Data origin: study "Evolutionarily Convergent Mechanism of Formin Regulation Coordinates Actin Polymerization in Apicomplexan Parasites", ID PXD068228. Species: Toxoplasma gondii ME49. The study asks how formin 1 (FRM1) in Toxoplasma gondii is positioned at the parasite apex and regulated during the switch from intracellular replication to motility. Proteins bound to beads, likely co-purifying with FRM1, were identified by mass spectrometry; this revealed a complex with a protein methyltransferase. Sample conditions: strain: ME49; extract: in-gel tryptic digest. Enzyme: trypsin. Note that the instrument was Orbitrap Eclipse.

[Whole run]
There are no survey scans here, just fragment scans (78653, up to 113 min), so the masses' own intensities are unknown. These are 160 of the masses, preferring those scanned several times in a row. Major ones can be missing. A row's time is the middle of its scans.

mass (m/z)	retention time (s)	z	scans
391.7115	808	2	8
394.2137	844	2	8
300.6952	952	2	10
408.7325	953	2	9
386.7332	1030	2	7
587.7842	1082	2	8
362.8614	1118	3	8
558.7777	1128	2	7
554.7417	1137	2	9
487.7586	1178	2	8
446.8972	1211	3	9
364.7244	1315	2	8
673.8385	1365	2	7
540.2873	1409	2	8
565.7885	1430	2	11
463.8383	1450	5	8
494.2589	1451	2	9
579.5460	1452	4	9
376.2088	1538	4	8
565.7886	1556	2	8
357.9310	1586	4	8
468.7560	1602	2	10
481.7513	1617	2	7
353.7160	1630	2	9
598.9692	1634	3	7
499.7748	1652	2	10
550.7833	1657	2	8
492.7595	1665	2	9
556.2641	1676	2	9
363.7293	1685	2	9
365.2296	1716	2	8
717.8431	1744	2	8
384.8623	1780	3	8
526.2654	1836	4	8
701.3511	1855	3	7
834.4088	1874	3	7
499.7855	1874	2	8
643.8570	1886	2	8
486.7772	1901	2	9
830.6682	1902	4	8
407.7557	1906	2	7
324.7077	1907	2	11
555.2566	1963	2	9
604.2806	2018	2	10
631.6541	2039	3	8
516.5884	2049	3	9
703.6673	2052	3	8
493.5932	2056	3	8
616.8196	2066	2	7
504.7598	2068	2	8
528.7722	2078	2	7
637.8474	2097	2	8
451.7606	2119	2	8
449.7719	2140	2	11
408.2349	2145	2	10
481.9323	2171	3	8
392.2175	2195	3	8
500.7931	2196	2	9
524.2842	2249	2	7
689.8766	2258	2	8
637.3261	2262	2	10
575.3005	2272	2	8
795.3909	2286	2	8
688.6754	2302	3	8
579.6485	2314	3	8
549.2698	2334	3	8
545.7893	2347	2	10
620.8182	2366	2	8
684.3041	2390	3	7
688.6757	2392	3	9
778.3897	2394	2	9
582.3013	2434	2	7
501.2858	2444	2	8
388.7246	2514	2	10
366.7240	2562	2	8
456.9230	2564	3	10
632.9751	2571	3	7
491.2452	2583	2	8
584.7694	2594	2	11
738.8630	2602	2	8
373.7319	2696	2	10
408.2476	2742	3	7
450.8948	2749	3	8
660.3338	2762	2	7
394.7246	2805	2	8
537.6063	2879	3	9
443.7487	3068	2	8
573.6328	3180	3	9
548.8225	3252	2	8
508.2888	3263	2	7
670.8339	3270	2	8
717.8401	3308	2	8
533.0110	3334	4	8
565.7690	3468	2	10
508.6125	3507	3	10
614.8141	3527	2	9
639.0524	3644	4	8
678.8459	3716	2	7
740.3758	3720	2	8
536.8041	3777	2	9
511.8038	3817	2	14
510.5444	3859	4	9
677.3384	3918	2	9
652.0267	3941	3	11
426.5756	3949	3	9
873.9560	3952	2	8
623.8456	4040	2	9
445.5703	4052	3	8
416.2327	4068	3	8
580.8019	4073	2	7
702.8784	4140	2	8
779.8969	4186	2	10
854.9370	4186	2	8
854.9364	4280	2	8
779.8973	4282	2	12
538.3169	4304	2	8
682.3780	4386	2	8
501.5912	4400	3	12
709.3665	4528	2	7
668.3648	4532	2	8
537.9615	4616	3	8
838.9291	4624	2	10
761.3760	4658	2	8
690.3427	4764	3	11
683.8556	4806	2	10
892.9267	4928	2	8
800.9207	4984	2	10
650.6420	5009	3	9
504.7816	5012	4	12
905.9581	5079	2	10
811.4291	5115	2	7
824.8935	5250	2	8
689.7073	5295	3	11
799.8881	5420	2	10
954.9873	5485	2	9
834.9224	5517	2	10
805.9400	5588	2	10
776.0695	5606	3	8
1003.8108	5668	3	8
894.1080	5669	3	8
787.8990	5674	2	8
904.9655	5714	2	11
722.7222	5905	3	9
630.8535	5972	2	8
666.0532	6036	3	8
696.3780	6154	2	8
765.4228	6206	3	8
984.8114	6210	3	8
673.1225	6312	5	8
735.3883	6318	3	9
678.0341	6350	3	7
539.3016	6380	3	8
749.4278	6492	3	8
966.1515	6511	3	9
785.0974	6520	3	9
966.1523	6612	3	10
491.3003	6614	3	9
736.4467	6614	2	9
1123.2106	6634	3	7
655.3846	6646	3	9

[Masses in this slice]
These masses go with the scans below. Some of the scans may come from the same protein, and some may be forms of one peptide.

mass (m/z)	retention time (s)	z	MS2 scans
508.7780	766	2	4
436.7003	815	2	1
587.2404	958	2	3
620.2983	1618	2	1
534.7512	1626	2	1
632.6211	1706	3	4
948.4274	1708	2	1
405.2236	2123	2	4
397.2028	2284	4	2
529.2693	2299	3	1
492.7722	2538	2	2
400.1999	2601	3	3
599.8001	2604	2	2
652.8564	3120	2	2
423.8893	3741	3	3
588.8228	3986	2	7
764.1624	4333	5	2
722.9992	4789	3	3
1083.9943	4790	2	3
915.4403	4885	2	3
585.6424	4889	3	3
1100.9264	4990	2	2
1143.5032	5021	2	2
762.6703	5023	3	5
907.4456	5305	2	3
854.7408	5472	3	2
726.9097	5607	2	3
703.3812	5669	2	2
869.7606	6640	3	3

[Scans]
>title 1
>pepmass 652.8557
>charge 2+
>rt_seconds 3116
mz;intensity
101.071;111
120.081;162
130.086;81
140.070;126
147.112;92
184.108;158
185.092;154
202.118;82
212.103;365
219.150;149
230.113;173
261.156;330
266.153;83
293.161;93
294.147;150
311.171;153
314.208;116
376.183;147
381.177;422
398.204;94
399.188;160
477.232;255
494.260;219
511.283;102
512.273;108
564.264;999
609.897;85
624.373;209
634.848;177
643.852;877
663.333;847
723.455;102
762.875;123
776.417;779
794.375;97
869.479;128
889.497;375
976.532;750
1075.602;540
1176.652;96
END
Possible sequences:
- QTVSLLVSTDGGK (prob. 0.99)
From: Sortilin, putative (TGME49_290160, S8F3E1)
Peaks accounted for:
y6 564.26
p-H2O++ 643.85
y7 663.33
y8 776.42
y10 976.53
y11 1075.60
y9 889.50
b2-H2O 212.10
y3 261.16
y5 477.23
b6-H2O 624.37
b2 230.11
b4-NH3 399.19
b3-H2O 311.17
y4 376.18
internal SLL 314.21
a1 101.07
b5-NH3 512.27
b5-H2O 511.28
y12 1176.65
b4-H2O 398.20
y1 147.11
a2 202.12
y1-NH3 130.09

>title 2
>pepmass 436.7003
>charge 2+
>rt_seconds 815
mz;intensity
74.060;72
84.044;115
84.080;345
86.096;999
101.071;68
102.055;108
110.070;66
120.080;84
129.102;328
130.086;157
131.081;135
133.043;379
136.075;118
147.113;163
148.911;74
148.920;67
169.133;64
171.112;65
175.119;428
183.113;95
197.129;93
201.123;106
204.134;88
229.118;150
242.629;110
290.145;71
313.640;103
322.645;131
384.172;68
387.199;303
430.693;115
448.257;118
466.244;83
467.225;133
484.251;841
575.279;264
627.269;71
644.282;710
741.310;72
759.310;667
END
Possible sequences:
- IDC(cam)PPDR (prob. 0.99)
From: Sortilin, putative (TGME49_290160, S8F3E1)
Peaks accounted for:
imm L/I 86.10
y4 484.25
y5 644.28
y6 759.31
y1 175.12
imm C(cam) 133.04
y3 387.20
b2 229.12
y4-NH3 467.23
y5++ 322.65
y4++ 242.63
a2 201.12
y5-H2O++ 313.64
y4-H2O 466.24
y2 290.15

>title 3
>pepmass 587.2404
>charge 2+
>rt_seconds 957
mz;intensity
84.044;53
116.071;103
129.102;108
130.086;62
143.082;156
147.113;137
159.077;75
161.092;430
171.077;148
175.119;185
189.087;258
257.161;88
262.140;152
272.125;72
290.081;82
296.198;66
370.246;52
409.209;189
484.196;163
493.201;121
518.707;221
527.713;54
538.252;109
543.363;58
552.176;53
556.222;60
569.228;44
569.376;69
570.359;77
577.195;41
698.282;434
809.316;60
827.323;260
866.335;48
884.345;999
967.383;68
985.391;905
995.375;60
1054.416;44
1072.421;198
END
Possible sequences:
- TSTGEC(cam)EFDK (prob. 0.99)
From: Sortilin, putative (TGME49_290160, S8F3E1)
Peaks accounted for:
y7 884.35
y8 985.39
y5 698.28
a2 161.09
y6 827.32
b2 189.09
y9 1072.42
y3 409.21
y8-H2O++ 484.20
y2 262.14
b2-H2O 171.08
y1 147.11
y8++ 493.20
y4 538.25
y1-H2O 129.10
internal EC(cam) 290.08
internal TG 159.08
b3-H2O 272.13
y8-H2O 967.38
y1-NH3 130.09
y6-H2O 809.32
y9-H2O++ 527.71
internal C(cam)EFD 552.18
imm E-H2O 84.04
y7-H2O 866.34
y9-H2O 1054.42

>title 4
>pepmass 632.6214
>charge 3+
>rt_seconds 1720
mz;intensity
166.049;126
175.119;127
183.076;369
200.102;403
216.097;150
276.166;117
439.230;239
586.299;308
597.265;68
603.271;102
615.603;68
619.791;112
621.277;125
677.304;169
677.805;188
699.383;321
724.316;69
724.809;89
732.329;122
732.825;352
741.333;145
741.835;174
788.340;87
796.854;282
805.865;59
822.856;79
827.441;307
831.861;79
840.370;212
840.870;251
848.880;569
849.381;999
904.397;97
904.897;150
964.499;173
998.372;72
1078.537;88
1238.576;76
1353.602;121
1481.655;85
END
Possible sequences:
- AQSQQDC(cam)NHQLFYTR (prob. 0.99)
From: Sortilin, putative (TGME49_290160, S8F3E1)
Peaks accounted for:
y13++ iso1 849.38
y13++ 848.88
b2 200.10
b2-NH3 183.08
y11-NH3++ 732.83
y5 699.38
y4 586.30
y6 827.44
y12-NH3++ 796.85
y13-NH3++ iso1 840.87
y3 439.23
y13-NH3++ 840.37
y10++ iso1 677.81
y11++ iso1 741.84
y7 964.50
y10++ 677.30
internal QS 216.10
y14-NH3++ iso1 904.90
y11++ 741.33
y1 175.12
y11-H2O++ 732.33
y10 1353.60
y2 276.17
y9++ 619.79
y14-NH3++ 904.40
y8 1078.54
y11 1481.66
y9 1238.58

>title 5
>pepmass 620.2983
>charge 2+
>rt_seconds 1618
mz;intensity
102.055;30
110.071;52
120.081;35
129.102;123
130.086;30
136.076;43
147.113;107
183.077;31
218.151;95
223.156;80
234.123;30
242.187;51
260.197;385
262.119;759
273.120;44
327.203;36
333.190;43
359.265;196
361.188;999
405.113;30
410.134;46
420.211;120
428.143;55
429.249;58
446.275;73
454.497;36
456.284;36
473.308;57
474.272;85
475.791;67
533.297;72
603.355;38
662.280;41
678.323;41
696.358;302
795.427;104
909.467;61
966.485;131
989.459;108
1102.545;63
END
Possible sequences:
- GDTGNVYISDAK (prob. 0.99)
From: Sortilin, putative (TGME49_290160, S8F3E1)
Peaks accounted for:
y6 696.36
y9 966.49
y1-H2O 129.10
y4 420.21
y1 147.11
y7 795.43
y2 218.15
y5 533.30
y8 909.47
b5-NH3 428.14
internal TGN 273.12
imm Y 136.08
y1-NH3 130.09

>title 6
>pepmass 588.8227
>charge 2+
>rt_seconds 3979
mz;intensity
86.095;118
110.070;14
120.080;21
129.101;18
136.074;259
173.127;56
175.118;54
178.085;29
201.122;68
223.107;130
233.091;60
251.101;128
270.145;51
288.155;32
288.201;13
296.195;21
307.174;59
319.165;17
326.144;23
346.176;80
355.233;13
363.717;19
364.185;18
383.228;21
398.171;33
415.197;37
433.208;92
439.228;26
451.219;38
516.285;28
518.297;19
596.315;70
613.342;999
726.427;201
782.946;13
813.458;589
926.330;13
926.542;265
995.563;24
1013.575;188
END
Possible sequences:
- YSLSLPNNIR (prob. 0.99)
From: Sortilin, putative (TGME49_290160, S8F3E1)
Peaks accounted for:
y5 613.34
y7 813.46
y8 926.54
imm Y 136.07
y6 726.43
y9 1013.58
a2 223.11
b2 251.10
imm L/I 86.10
b4-H2O 433.21
b3-H2O 346.18
y5-NH3 596.32
internal SL 201.12
b2-H2O 233.09
y5++ 307.17
internal SL-CO 173.13
y1 175.12
internal SLS-H2O 270.15
b4 451.22
internal SLS 288.16
y4 516.29
internal LPNN 439.23
y9-H2O 995.56
internal PNN 326.14
y6++ 363.72
b3 364.19
y2 288.20

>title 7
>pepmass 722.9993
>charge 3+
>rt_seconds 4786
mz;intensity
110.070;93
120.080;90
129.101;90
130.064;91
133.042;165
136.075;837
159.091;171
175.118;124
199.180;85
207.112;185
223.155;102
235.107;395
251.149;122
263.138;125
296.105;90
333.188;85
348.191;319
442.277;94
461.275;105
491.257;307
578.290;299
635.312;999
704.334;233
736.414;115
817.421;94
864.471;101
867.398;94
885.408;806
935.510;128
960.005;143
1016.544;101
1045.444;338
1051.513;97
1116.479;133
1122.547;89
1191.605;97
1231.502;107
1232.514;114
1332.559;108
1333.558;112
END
Possible sequences:
- YAILSTWTDAC(cam)YSGSGTASR (prob. 0.99)
From: Sortilin, putative (TGME49_290160, S8F3E1)
Peaks accounted for:
y7 635.31
imm Y 136.08
y9 885.41
b2 235.11
y10 1045.44
b3 348.19
y5 491.26
y6 578.29
y8-H2O 704.33
a2 207.11
imm W 159.09
imm C(cam) 133.04
y11 1116.48
y1 175.12
y12 iso1 1232.51
y13 iso1 1333.56
y13 1332.56
y12 1231.50
b4 461.28
b9 1051.51
b7-H2O 817.42
y9-H2O 867.40
b10 1122.55
y3 333.19

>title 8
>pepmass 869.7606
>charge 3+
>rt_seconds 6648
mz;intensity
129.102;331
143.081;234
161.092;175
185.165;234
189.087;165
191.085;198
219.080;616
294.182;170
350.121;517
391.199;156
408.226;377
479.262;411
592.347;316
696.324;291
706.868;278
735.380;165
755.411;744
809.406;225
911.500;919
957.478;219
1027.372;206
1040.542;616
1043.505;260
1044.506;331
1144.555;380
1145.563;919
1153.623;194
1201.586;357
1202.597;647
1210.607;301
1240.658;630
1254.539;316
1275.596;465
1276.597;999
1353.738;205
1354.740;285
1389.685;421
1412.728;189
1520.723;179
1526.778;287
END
Possible sequences:
- TSTGEC(cam)EFDKVLSLEGVYLANFK (prob. 0.99)
From: Sortilin, putative (TGME49_290160, S8F3E1)
Peaks accounted for:
y8 911.50
y6 755.41
y11 1240.66
y9 1040.54
y4 479.26
y3 408.23
y21-NH3++ 1201.59
y1-H2O 129.10
y5 592.35
b11 1254.54
y12 iso1 1354.74
b9 1027.37
y12 1353.74
y10 1153.62
a2 161.09
y2 294.18
b2 189.09
y3-NH3 391.20
Probable co-eluting peptide: SMMIMTSFIADTFDK/2 at m/z 869.40, with b2 219.08, b3 350.12, y6 696.32, y7 809.41, y9 1043.51, y10 1144.56, y11 1275.60

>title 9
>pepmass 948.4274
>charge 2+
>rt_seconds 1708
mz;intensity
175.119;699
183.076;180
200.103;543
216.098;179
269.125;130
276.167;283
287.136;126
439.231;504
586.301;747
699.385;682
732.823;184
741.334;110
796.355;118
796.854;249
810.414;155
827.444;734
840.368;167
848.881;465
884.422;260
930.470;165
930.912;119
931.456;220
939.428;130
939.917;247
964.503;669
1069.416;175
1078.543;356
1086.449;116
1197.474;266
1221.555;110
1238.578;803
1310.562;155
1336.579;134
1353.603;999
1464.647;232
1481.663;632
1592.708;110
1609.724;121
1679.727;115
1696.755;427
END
Same neutral mass as scan 4, in a different charge state and at about the same time. Shared peaks include that scan's y6, y7, y8, y9, y10, y11, y11++ and y13++.
Possible sequences:
- AQSQQDC(cam)NHQLFYTR (prob. 0.99)
From: Sortilin, putative (TGME49_290160, S8F3E1)
Peaks accounted for:
y10 1353.60
y9 1238.58
y4 586.30
y6 827.44
y1 175.12
y5 699.39
y7 964.50
y11 1481.66
b2 200.10
y3 439.23
y13++ 848.88
y13 1696.76
y8 1078.54
y2 276.17
b10 1197.47
y12-NH3++ 796.85
p-NH3++ 939.92
y11-NH3 1464.65
y11-NH3++ 732.82
b2-NH3 183.08
internal QS 216.10
b9 1069.42
y13-NH3++ 840.37
y6-NH3 810.41
b11 1310.56
y10-NH3 1336.58
b3-H2O 269.13
p-H2O++ 939.43
b3 287.14
y12 1609.72
y12-H2O++ 796.36
y13-NH3 1679.73
y12-NH3 1592.71
y9-NH3 1221.56
y11++ 741.33

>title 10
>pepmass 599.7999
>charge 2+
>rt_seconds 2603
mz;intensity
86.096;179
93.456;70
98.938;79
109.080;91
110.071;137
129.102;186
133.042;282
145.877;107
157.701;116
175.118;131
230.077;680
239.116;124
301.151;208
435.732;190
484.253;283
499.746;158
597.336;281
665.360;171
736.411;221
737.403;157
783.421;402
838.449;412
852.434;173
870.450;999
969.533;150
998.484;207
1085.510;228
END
Possible sequences:
- DGGVSWIEAHK (prob. 0.90)
From: Sortilin, putative (TGME49_290160, S8F3E1)
Peaks accounted for:
y7 870.45
b3 230.08
y6 783.42
y4 484.25
y5 597.34
internal GGVS 301.15
y7++ 435.73
y1-H2O 129.10
imm L/I 86.10
y7-H2O 852.43
y8 969.53
imm H 110.07

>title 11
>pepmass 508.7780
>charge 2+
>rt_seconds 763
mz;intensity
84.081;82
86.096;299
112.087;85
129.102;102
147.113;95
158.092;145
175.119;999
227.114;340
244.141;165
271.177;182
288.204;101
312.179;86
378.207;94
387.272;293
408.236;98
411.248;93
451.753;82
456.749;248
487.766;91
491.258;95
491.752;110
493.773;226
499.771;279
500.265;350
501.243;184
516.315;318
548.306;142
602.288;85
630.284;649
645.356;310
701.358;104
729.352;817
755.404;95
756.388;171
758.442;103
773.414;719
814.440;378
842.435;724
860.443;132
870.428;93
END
Possible sequences:
- SRQEEVIR (prob. 0.99)
From: Sortilin, putative (TGME49_290160, S8F3E1)
Peaks accounted for:
y1 175.12
b6 729.35
b7 842.44
y6 773.41
b5 630.28
a7 814.44
p-NH3++ 500.27
b2-NH3 227.11
y4 516.32
y5 645.36
imm L/I 86.10
y3 387.27
p-H2O++ 499.77
y7-NH3++ 456.75
b4 501.24
y2-NH3 271.18
y6-NH3 756.39
b2 244.14
y1-NH3 158.09
a6 701.36
y2 288.20
y6-H2O 755.40
y6-H2O++ 378.21
a5 602.29
imm R-NH3 112.09

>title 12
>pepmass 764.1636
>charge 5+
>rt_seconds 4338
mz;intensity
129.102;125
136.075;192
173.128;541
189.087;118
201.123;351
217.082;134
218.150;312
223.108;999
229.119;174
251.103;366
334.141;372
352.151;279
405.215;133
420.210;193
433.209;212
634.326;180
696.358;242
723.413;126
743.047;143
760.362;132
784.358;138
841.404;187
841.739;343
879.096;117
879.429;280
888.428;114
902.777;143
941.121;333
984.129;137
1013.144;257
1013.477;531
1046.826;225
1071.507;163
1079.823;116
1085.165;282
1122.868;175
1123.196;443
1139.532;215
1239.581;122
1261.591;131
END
Compared with scan 5, this peptide measures about 2577.20 Da heavier. The peaks in common include scan 5's y2, y4 and y6.
Possible sequences:
- SYTVLDTSEDAIMLHVNHGHDNKGDTGNVYISDAK (prob. 0.99)
From: Sortilin, putative (TGME49_290160, S8F3E1)
Peaks accounted for:
a2 223.11
y28+++ iso1 1013.48
y31+++ iso1 1123.20
b3-H2O 334.14
b2 251.10
y2-NH3 201.12
y23+++ iso1 841.74
y26+++ 941.12
y2 218.15
y30+++ 1085.17
b16-H2O++ 879.43
b3 352.15
y28+++ 1013.14
y6 696.36
y29+++ 1046.83
y21++ 1139.53
b4-H2O 433.21
y4 420.21
imm Y 136.08
y23+++ 841.40
y31+++ 1122.87
internal LD 229.12
y25+++ 902.78
y27+++ 984.13
internal DT 217.08
y23++ 1261.59
y1-H2O 129.10
y12 1239.58
internal TS 189.09
b16++ 888.43

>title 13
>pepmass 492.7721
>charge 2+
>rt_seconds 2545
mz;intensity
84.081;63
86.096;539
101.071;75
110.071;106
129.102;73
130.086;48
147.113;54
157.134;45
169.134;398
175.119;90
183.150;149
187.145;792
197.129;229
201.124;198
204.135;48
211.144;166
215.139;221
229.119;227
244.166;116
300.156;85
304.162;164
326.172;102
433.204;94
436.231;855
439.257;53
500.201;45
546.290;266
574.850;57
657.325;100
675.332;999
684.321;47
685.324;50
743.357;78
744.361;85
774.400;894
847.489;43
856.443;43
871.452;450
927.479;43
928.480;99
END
Possible sequences:
- LPVEIEER (prob. 0.99)
From: Sortilin, putative (TGME49_290160, S8F3E1)
Peaks accounted for:
y5 675.33
y6 774.40
y7++ 436.23
imm L/I 86.10
y7 871.45
internal PV-CO 169.13
y4 546.29
internal PV 197.13
internal VE 229.12
internal VE-CO 201.12
b2 211.14
y2 304.16
a2 183.15
internal PVE 326.17
y5-H2O 657.33
y3 433.20
y1 175.12
b4 439.26

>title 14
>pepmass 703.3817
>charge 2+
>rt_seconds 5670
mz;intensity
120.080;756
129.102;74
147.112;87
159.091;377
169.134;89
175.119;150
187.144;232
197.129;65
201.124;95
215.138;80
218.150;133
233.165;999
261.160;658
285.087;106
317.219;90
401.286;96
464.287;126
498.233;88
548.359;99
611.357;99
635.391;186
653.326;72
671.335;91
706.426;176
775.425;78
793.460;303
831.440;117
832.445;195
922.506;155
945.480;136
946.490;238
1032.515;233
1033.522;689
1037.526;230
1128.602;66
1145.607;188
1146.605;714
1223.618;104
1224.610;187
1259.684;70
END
Possible sequences:
- FLLSNGYFFVAK (prob. 0.99)
From: Sortilin, putative (TGME49_290160, S8F3E1)
Peaks accounted for:
a2 233.17
imm F 120.08
b2 261.16
y9 1032.52
y10 1145.61
y8 945.48
y2 218.15
y4 464.29
y7 831.44
y5 611.36
y2-NH3 201.12
y3 317.22
y1 147.11
y1-H2O 129.10

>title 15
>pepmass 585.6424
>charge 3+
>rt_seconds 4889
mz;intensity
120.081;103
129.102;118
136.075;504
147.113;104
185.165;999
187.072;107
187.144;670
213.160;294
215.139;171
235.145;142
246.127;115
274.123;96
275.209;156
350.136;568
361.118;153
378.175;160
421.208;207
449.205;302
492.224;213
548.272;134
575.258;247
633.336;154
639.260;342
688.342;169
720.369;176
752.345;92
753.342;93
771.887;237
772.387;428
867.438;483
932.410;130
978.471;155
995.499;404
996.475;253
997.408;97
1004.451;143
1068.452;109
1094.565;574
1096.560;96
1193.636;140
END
Possible sequences:
- LVADYVVQFSWGDKK (prob. 0.99)
From: Sortilin, putative (TGME49_290160, S8F3E1)
Peaks accounted for:
a2 185.17
y9 1094.57
internal ADY 350.14
imm Y 136.08
y7 867.44
y13++ iso1 772.39
y8 995.50
internal VADY 449.21
b2 213.16
y13++ 771.89
y6 720.37
y2 275.21
y8-NH3 978.47
y5 633.34
y10 1193.64
y1-H2O 129.10
internal AD 187.07
y1 147.11
imm F 120.08

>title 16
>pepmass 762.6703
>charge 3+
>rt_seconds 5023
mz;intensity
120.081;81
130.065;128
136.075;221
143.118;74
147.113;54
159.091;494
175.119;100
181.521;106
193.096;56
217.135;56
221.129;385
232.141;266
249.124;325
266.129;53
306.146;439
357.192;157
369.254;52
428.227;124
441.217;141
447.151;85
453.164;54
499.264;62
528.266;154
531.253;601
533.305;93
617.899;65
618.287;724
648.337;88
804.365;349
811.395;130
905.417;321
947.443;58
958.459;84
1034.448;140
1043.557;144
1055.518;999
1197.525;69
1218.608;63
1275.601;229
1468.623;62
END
Possible sequences:
- GIWAADSVSSDYETWSPSDGR (prob. 0.99)
From: Sortilin, putative (TGME49_290160, S8F3E1)
Peaks accounted for:
y6 618.29
y5 531.25
imm W 159.09
y7 804.37
y8 905.42
y2 232.14
imm Y 136.08
b3 357.19
y9 1034.45
b4 428.23
y1 175.12
a2 143.12
y10 1197.53
y13-H2O 1468.62
b5 499.26
internal SSDY 453.16
y5++ 266.13
Probable co-eluting peptide: TFGYPFYDTSLGR/2 at m/z 762.36, with b2 249.12, b3 306.15, y5 533.31, y7 811.40, y8 958.46, y9 1055.52, y11 1275.60

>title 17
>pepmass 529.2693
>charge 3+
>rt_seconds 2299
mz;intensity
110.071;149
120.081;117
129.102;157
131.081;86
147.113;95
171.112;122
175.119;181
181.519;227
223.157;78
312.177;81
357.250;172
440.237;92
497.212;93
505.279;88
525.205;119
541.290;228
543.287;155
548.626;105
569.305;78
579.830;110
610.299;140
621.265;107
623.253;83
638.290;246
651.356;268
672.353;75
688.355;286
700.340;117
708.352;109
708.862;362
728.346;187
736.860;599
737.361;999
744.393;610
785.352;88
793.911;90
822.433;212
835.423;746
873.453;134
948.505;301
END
Possible sequences:
- LGNTDHIFFTQHR (prob. 0.99)
From: Sortilin, putative (TGME49_290160, S8F3E1)
Peaks accounted for:
y12++ iso1 737.36
y6 835.42
y12++ 736.86
y7 948.51
y5 688.36
b6 638.29
y4 541.29
y12-NH3++ 728.35
y1 175.12
y8++ 543.29
imm H 110.07
a6 610.30
b2 171.11
imm F 120.08
y11++ 708.35
b6-NH3 621.27
y3 440.24
y2 312.18

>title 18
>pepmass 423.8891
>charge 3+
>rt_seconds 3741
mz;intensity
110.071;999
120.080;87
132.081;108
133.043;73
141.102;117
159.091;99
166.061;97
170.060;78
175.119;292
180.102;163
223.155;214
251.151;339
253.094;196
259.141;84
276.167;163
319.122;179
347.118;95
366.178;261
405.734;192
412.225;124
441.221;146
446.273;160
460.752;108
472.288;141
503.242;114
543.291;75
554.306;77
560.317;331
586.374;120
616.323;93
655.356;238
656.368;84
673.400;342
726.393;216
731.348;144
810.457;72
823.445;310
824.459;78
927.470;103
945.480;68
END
Possible sequences:
- C(cam)WLHLNGITR (prob. 0.99)
From: Sortilin, putative (TGME49_290160, S8F3E1)
Peaks accounted for:
imm H 110.07
y6 673.40
internal LH 251.15
y5 560.32
y1 175.12
internal LH-CO 223.16
y7++ 405.73
a2 319.12
y2 276.17
y4 446.27
imm W 159.09
b2 347.12
y6-NH3 656.37
y2-NH3 259.14
y5-NH3 543.29
a1 133.04
y7 810.46

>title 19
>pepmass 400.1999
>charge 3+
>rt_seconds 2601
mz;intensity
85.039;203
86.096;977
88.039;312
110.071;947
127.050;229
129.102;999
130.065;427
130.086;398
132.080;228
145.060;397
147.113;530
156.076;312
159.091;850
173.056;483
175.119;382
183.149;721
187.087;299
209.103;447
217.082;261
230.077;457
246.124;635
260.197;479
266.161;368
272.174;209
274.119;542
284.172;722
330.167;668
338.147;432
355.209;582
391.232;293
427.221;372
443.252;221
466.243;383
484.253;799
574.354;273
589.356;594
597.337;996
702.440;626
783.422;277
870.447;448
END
The same neutral mass as scan 10, at another charge and at about the same time. The peaks in common include that scan's b3, y4, y5, y6 and y7.
Possible sequences:
- DGGVSWIEAHK (prob. 0.99)
From: Sortilin, putative (TGME49_290160, S8F3E1)
Peaks accounted for:
y1-H2O 129.10
y5 597.34
imm L/I 86.10
imm H 110.07
imm W 159.09
y4 484.25
y2 284.17
internal SW-CO 246.12
y3 355.21
internal SW 274.12
y1 147.11
b2 173.06
b3 230.08
y7 870.45
internal AH 209.10
internal EAH 338.15
y1-NH3 130.09
a2 145.06
y4-H2O 466.24
y2-H2O 266.16
a1 88.04
y6 783.42

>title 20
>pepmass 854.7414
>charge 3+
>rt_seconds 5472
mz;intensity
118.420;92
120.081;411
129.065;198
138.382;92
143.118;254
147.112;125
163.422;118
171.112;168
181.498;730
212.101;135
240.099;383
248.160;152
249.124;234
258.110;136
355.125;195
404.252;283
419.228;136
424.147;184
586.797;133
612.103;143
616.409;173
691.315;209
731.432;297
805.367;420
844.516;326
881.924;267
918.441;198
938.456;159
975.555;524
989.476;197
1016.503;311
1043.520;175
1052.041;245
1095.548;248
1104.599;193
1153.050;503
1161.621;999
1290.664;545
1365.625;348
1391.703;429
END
Possible sequences:
- EQDSAGVLFHLDFNALNQQQC(cam)K (prob. 0.99)
From: Sortilin, putative (TGME49_290160, S8F3E1)
Peaks accounted for:
y20++ 1153.05
y6 805.37
imm F 120.08
b2-H2O 240.10
y11 1365.63
y17++ 1016.50
y14++ 881.92
y19++ 1095.55
y18++ 1052.04
y5 691.32
internal AG 129.07
y7 918.44
y8 989.48
b3-H2O 355.13
y18-NH3++ 1043.52
y15++ 938.46
b2 258.11
y1 147.11

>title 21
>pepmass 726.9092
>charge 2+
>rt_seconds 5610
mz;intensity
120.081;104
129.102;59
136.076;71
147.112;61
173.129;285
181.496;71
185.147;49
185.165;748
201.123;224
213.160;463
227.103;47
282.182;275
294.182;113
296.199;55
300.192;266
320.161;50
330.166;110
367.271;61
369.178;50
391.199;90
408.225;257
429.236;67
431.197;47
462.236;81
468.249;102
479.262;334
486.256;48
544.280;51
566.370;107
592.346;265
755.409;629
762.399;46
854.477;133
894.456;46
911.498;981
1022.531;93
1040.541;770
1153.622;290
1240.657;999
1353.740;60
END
Against scan 8, this peptide measures about 1154.46 Da lighter. The peaks in common include scan 8's y4, y5, y6, y8, y9, y10, y11 and y12.
Possible sequences:
- VLSLEGVYLANFK (prob. 0.99)
From: Sortilin, putative (TGME49_290160, S8F3E1)
Peaks accounted for:
y11 1240.66
y8 911.50
y9 1040.54
a2 185.17
y6 755.41
b2 213.16
y4 479.26
y10 1153.62
internal LS-CO 173.13
b3-H2O 282.18
b3 300.19
y5 592.35
y3 408.23
internal LS 201.12
y7 854.48
y2 294.18
internal SLE 330.17
imm F 120.08
y9-H2O 1022.53
y3-NH3 391.20
y4-NH3 462.24
imm Y 136.08
y1 147.11
y12 1353.74
y1-H2O 129.10
internal GVY 320.16

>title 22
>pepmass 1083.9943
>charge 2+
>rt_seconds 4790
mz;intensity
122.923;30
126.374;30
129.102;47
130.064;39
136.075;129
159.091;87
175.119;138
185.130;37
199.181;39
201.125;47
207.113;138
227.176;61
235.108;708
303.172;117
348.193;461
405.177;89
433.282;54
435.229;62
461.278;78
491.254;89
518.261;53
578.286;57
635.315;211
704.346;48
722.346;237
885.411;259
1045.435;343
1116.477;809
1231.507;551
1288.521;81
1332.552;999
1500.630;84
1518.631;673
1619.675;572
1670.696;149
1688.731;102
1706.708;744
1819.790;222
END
The same neutral mass as scan 7, in a different charge state and at about the same time. Shared peaks include that scan's y5, y6, y7, y9, y10, y11, y12 and y13.
Possible sequences:
- YAILSTWTDAC(cam)YSGSGTASR (prob. 0.99)
From: Sortilin, putative (TGME49_290160, S8F3E1)
Peaks accounted for:
y13 1332.55
y11 1116.48
y16 1706.71
b2 235.11
y14 1518.63
y15 1619.68
y12 1231.51
b3 348.19
y10 1045.44
y9 885.41
y8 722.35
y17 1819.79
y7 635.32
y1 175.12
a2 207.11
imm Y 136.08
y5 491.25
imm W 159.09
y14-H2O 1500.63
b4 461.28
internal IL 227.18
y6 578.29
a4 433.28
internal LS 201.13
internal IL-CO 199.18
internal AI 185.13

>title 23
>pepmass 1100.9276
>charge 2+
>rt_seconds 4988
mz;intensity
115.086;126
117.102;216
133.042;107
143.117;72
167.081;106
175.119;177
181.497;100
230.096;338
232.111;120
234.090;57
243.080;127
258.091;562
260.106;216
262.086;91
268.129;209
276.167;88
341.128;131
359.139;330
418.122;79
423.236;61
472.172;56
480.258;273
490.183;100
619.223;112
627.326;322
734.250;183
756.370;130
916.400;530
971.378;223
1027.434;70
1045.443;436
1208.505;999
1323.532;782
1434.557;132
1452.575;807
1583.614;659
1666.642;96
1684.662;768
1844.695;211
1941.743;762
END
Possible sequences:
- VC(cam)PC(cam)TMEDYEC(cam)EFGFTR (prob. 0.99)
From: Sortilin, putative (TGME49_290160, S8F3E1)
Peaks accounted for:
y9 1208.51
y11 1452.58
y10 1323.53
y13 1684.66
y15 1941.74
y12 1583.61
internal C(cam)P 258.09
y7 916.40
y8 1045.44
internal C(cam)P-CO 230.10
internal PC(cam)T 359.14
y5 627.33
y4 480.26
y15++ 971.38
b2 260.11
y14 1844.70
internal PC(cam)TMED 734.25
y1 175.12
y11-H2O 1434.56
internal PC(cam)T-H2O 341.13
y6 756.37
a2 232.11
internal PC(cam)TME 619.22
imm C(cam) 133.04
internal PC(cam)TM 490.18
y13-H2O 1666.64
internal C(cam)T 262.09
y2 276.17
internal C(cam)PC(cam) 418.12
y8-H2O 1027.43
y3 423.24
internal C(cam)T-CO 234.09

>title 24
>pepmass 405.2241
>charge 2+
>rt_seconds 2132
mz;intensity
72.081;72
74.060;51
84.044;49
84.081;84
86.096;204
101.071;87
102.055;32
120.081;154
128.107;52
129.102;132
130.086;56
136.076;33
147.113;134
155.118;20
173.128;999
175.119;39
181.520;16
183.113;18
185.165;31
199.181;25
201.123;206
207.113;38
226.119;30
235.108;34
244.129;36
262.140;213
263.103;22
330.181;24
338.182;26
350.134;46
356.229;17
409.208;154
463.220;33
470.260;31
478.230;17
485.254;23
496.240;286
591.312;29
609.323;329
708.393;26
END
Possible sequences:
- TVISFDK (prob. 0.99)
From: Sortilin, putative (TGME49_290160, S8F3E1)
Peaks accounted for:
a2 173.13
y5 609.32
y4 496.24
y2 262.14
b2 201.12
imm L/I 86.10
imm F 120.08
y3 409.21
y1 147.11
y1-H2O 129.10
imm K-NH3 84.08
imm V 72.08
y1-NH3 130.09
a1 74.06
internal SFD 350.13
internal SF-CO 207.11
y2-H2O 244.13
internal SF 235.11
internal ISFD 463.22
y5-H2O 591.31
y6 708.39
internal FD 263.10
b2-H2O 183.11
y4-H2O 478.23

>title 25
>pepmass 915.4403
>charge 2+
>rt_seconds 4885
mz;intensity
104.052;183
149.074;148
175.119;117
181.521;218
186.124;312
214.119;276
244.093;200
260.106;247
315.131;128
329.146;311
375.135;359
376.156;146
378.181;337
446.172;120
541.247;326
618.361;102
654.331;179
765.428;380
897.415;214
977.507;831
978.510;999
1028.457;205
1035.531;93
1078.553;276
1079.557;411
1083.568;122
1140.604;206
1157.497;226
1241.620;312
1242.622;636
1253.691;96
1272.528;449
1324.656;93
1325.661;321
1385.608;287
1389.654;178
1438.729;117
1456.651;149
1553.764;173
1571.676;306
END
Possible sequences:
- NVDLM(ox)YTPDFGATITR (prob. 0.99)
From: Sortilin, putative (TGME49_290160, S8F3E1)
Peaks accounted for:
y9 iso1 978.51
y9 977.51
y7 765.43
a2 186.12
y11 1241.62
b3 329.15
b2 214.12
y10 1078.55
imm M 104.05
internal DLM(ox) 376.16
y1 175.12
y6 618.36
y12-CH4SO 1324.66

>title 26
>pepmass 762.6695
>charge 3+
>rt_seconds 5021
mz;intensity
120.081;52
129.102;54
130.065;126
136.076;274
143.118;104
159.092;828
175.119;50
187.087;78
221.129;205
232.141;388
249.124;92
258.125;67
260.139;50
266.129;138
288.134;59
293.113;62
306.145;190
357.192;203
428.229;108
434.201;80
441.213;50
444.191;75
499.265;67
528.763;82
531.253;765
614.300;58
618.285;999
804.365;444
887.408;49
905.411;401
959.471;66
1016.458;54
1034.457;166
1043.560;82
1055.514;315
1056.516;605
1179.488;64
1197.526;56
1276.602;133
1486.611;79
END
Same precursor as scan 16 and at about the same time. The peaks in common include that scan's y2, y5, y5++, y6, y7, y8, y9 and y10.
Possible sequences:
- GIWAADSVSSDYETWSPSDGR (prob. 0.99)
From: Sortilin, putative (TGME49_290160, S8F3E1)
Peaks accounted for:
y6 618.29
imm W 159.09
y5 531.25
y7 804.37
y8 905.41
y2 232.14
imm Y 136.08
b3 357.19
y9 1034.46
y5++ 266.13
b4 428.23
a2 143.12
y4 434.20
y13 1486.61
internal WAAD 444.19
internal WA 258.13
b5 499.27
internal YE 293.11
internal TW 288.13
b6 614.30
y10 1197.53
internal TW-CO 260.14
y1 175.12
y8-H2O 887.41

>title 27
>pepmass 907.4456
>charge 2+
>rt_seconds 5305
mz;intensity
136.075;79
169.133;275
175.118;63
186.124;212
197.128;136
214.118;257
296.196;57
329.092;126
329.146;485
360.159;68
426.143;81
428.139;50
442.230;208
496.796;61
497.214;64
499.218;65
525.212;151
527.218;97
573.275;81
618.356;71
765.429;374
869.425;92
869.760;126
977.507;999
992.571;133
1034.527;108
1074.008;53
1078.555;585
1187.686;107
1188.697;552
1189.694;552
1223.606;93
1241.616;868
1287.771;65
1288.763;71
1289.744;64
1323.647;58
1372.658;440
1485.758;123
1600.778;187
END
Compared with scan 25, the neutral mass is about 15.99 Da lighter. Recurring here: scan 25's b2, b3, y1, y6, y7, y9, y10 and y11.
Possible sequences:
- NVDLMYTPDFGATITR (prob. 0.99)
From: Sortilin, putative (TGME49_290160, S8F3E1)
Peaks accounted for:
y9 977.51
y11 1241.62
y10 1078.56
b3 329.15
y12 1372.66
y7 765.43
b2 214.12
a2 186.12
b4 442.23
y14 1600.78
y13 1485.76
y11-H2O 1223.61
b5 573.28
imm Y 136.08
y6 618.36
internal DLM 360.16
y1 175.12

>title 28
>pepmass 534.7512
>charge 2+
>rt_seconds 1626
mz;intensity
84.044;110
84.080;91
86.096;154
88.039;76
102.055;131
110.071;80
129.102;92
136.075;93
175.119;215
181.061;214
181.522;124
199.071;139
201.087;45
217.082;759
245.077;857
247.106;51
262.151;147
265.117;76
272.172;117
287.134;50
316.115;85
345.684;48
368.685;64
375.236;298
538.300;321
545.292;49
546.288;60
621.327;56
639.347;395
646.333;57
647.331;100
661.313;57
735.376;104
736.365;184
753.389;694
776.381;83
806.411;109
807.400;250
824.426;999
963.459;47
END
Possible sequences:
- DEANTYLSR (prob. 0.99)
From: Sortilin, putative (TGME49_290160, S8F3E1)
Peaks accounted for:
y7 824.43
b2 245.08
a2 217.08
y6 753.39
y5 639.35
y4 538.30
y3 375.24
y7-NH3 807.40
y1 175.12
y6-NH3 736.37
imm L/I 86.10
y2 262.15
imm E 102.06
imm E-H2O 84.04
y7-H2O 806.41
y6-H2O 735.38
imm Y 136.08
b3 316.12
a1 88.04
internal TY 265.12
y6-NH3++ 368.69
internal TY-H2O 247.11
internal ANT 287.13
internal EA 201.09

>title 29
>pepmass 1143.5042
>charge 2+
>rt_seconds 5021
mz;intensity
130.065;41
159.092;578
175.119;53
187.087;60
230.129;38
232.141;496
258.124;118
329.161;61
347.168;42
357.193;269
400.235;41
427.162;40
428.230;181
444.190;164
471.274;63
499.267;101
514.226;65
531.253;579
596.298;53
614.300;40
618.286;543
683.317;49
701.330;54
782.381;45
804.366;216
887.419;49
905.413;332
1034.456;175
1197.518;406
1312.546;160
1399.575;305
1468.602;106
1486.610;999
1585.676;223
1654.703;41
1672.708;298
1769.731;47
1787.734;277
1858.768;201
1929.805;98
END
The same neutral mass as scan 16, at another charge and at about the same time. The peaks in common include that scan's y1, y2, y5, y6, y7, y8, y9 and y10.
Possible sequences:
- GIWAADSVSSDYETWSPSDGR (prob. 0.99)
From: Sortilin, putative (TGME49_290160, S8F3E1)
Peaks accounted for:
y13 1486.61
y5 531.25
imm W 159.09
y6 618.29
y2 232.14
y10 1197.52
y8 905.41
y12 1399.58
y15 1672.71
y16 1787.73
b3 357.19
y14 1585.68
y7 804.37
y17 1858.77
b4 428.23
y9 1034.46
internal WAAD 444.19
y11 1312.55
internal WA 258.12
y13-H2O 1468.60
b5 499.27
y18 1929.81
y5-NH3 514.23
a5 471.27
y3-H2O 329.16
b7 701.33
y1 175.12
b9 887.42
b7-H2O 683.32
y16-H2O 1769.73
b8-H2O 782.38
y3 347.17
a4 400.24
y15-H2O 1654.70
b6 614.30
internal WA-CO 230.13

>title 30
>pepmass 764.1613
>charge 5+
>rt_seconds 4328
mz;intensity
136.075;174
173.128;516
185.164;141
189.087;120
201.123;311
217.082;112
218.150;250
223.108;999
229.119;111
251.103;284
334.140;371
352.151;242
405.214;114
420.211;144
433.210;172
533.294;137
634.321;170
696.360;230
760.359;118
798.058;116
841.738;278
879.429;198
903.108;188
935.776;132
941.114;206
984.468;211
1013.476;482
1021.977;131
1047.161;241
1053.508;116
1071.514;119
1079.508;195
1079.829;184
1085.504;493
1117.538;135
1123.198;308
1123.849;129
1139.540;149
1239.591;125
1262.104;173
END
Same precursor as scan 12 and at about the same time. Recurring here: scan 12's b2, b3, y2, y4, y6, y12, y21++ and y26+++.
Possible sequences:
- SYTVLDTSEDAIMLHVNHGHDNKGDTGNVYISDAK (prob. 0.90)
From: Sortilin, putative (TGME49_290160, S8F3E1)
Peaks accounted for:
a2 223.11
b3-H2O 334.14
y2-NH3 201.12
b2 251.10
y2 218.15
b3 352.15
y6 696.36
y26+++ 941.11
b16-H2O++ 879.43
imm Y 136.08
b4-H2O 433.21
y21++ 1139.54
y4 420.21
y5 533.29
y12 1239.59
internal TS 189.09
internal DT 217.08
internal LD 229.12

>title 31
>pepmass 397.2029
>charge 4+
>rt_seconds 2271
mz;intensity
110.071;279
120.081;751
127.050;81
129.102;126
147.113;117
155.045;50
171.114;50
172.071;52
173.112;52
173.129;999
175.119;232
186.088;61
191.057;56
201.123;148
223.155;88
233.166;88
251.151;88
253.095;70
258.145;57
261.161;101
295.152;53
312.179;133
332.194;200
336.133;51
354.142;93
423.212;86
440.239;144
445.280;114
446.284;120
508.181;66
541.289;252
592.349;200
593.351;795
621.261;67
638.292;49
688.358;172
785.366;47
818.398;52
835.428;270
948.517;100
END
Same neutral mass as scan 17, at another charge and at about the same time. The peaks in common include scan 17's b6, y1, y2, y3, y4, y5, y6 and y7.
Possible sequences:
- LGNTDHIFFTQHR (prob. 0.99)
From: Sortilin, putative (TGME49_290160, S8F3E1)
Peaks accounted for:
imm F 120.08
imm H 110.07
y6 835.43
y4 541.29
y1 175.12
y5 688.36
y3 440.24
y2 312.18
internal IF 261.16
y7 948.52
internal TDH 354.14
internal IF-CO 233.17
internal HI-CO 223.16
internal HI 251.15
y3-NH3 423.21
internal DH 253.10
b6-NH3 621.26
y2-NH3 295.15
y6-NH3 818.40
internal GN 172.07
internal TDH-H2O 336.13
b2 171.11
b6 638.29

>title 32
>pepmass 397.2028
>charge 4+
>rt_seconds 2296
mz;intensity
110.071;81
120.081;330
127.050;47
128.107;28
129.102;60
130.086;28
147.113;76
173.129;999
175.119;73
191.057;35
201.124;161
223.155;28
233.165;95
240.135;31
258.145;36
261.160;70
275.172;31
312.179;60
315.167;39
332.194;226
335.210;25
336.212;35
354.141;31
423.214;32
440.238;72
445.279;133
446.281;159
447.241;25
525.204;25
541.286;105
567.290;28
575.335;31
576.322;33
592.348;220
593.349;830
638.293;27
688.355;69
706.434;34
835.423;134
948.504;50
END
Same precursor as scan 31 and at about the same time. Shared peaks include that scan's b6, y1, y2, y3, y4, y5, y6 and y7.
Possible sequences:
- LGNTDHIFFTQHR (prob. 0.99)
From: Sortilin, putative (TGME49_290160, S8F3E1)
Peaks accounted for:
imm F 120.08
y6 835.42
y4 541.29
imm H 110.07
y1 175.12
y3 440.24
y5 688.36
y2 312.18
y7 948.50
y3-NH3 423.21
internal TDH 354.14
b6 638.29

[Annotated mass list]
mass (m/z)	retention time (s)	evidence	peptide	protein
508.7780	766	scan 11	SRQEEVIR	Sortilin, putative (S8F3E1)
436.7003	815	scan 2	IDC(cam)PPDR	Sortilin, putative (S8F3E1)
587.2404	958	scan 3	TSTGEC(cam)EFDK	Sortilin, putative (S8F3E1)
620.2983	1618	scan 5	GDTGNVYISDAK	Sortilin, putative (S8F3E1)
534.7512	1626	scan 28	DEANTYLSR	Sortilin, putative (S8F3E1)
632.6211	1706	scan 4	AQSQQDC(cam)NHQLFYTR	Sortilin, putative (S8F3E1)
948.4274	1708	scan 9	AQSQQDC(cam)NHQLFYTR	Sortilin, putative (S8F3E1)
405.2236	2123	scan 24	TVISFDK	Sortilin, putative (S8F3E1)
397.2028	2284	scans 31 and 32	LGNTDHIFFTQHR	Sortilin, putative (S8F3E1)
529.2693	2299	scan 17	LGNTDHIFFTQHR	Sortilin, putative (S8F3E1)
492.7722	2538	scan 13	LPVEIEER	Sortilin, putative (S8F3E1)
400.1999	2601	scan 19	DGGVSWIEAHK	Sortilin, putative (S8F3E1)
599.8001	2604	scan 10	DGGVSWIEAHK	Sortilin, putative (S8F3E1)
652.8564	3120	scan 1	QTVSLLVSTDGGK	Sortilin, putative (S8F3E1)
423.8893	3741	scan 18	C(cam)WLHLNGITR	Sortilin, putative (S8F3E1)
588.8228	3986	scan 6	YSLSLPNNIR	Sortilin, putative (S8F3E1)
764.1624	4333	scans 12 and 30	SYTVLDTSEDAIMLHVNHGHDNKGDTGNVYISDAK	Sortilin, putative (S8F3E1)
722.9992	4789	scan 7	YAILSTWTDAC(cam)YSGSGTASR	Sortilin, putative (S8F3E1)
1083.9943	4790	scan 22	YAILSTWTDAC(cam)YSGSGTASR	Sortilin, putative (S8F3E1)
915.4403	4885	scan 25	NVDLM(ox)YTPDFGATITR	Sortilin, putative (S8F3E1)
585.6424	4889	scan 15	LVADYVVQFSWGDKK	Sortilin, putative (S8F3E1)
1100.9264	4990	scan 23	VC(cam)PC(cam)TMEDYEC(cam)EFGFTR	Sortilin, putative (S8F3E1)
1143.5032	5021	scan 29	GIWAADSVSSDYETWSPSDGR	Sortilin, putative (S8F3E1)
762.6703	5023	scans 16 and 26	GIWAADSVSSDYETWSPSDGR	Sortilin, putative (S8F3E1)
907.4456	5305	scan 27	NVDLMYTPDFGATITR	Sortilin, putative (S8F3E1)
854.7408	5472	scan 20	EQDSAGVLFHLDFNALNQQQC(cam)K	Sortilin, putative (S8F3E1)
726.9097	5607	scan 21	VLSLEGVYLANFK	Sortilin, putative (S8F3E1)
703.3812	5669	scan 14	FLLSNGYFFVAK	Sortilin, putative (S8F3E1)
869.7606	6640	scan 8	TSTGEC(cam)EFDKVLSLEGVYLANFK	Sortilin, putative (S8F3E1)

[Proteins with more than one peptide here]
- Scans 1, 2, 3, 4, 5, 6, 7, 8, 9, 10, 11, 12, 13, 14, 15, 16, 17, 18, 19, 20, 21, 22, 23, 24, 25, 26, 27, 28, 29, 30, 31 and 32: 23 peptides of Sortilin, putative (TGME49_290160, S8F3E1). These scans cover residues 246-280, 288-315, 330-345, 353-364, 371-383, 390-432, 436-468, 514-528, 547-563, 595-614, 683-725 and 762-778 of its 1033 residues.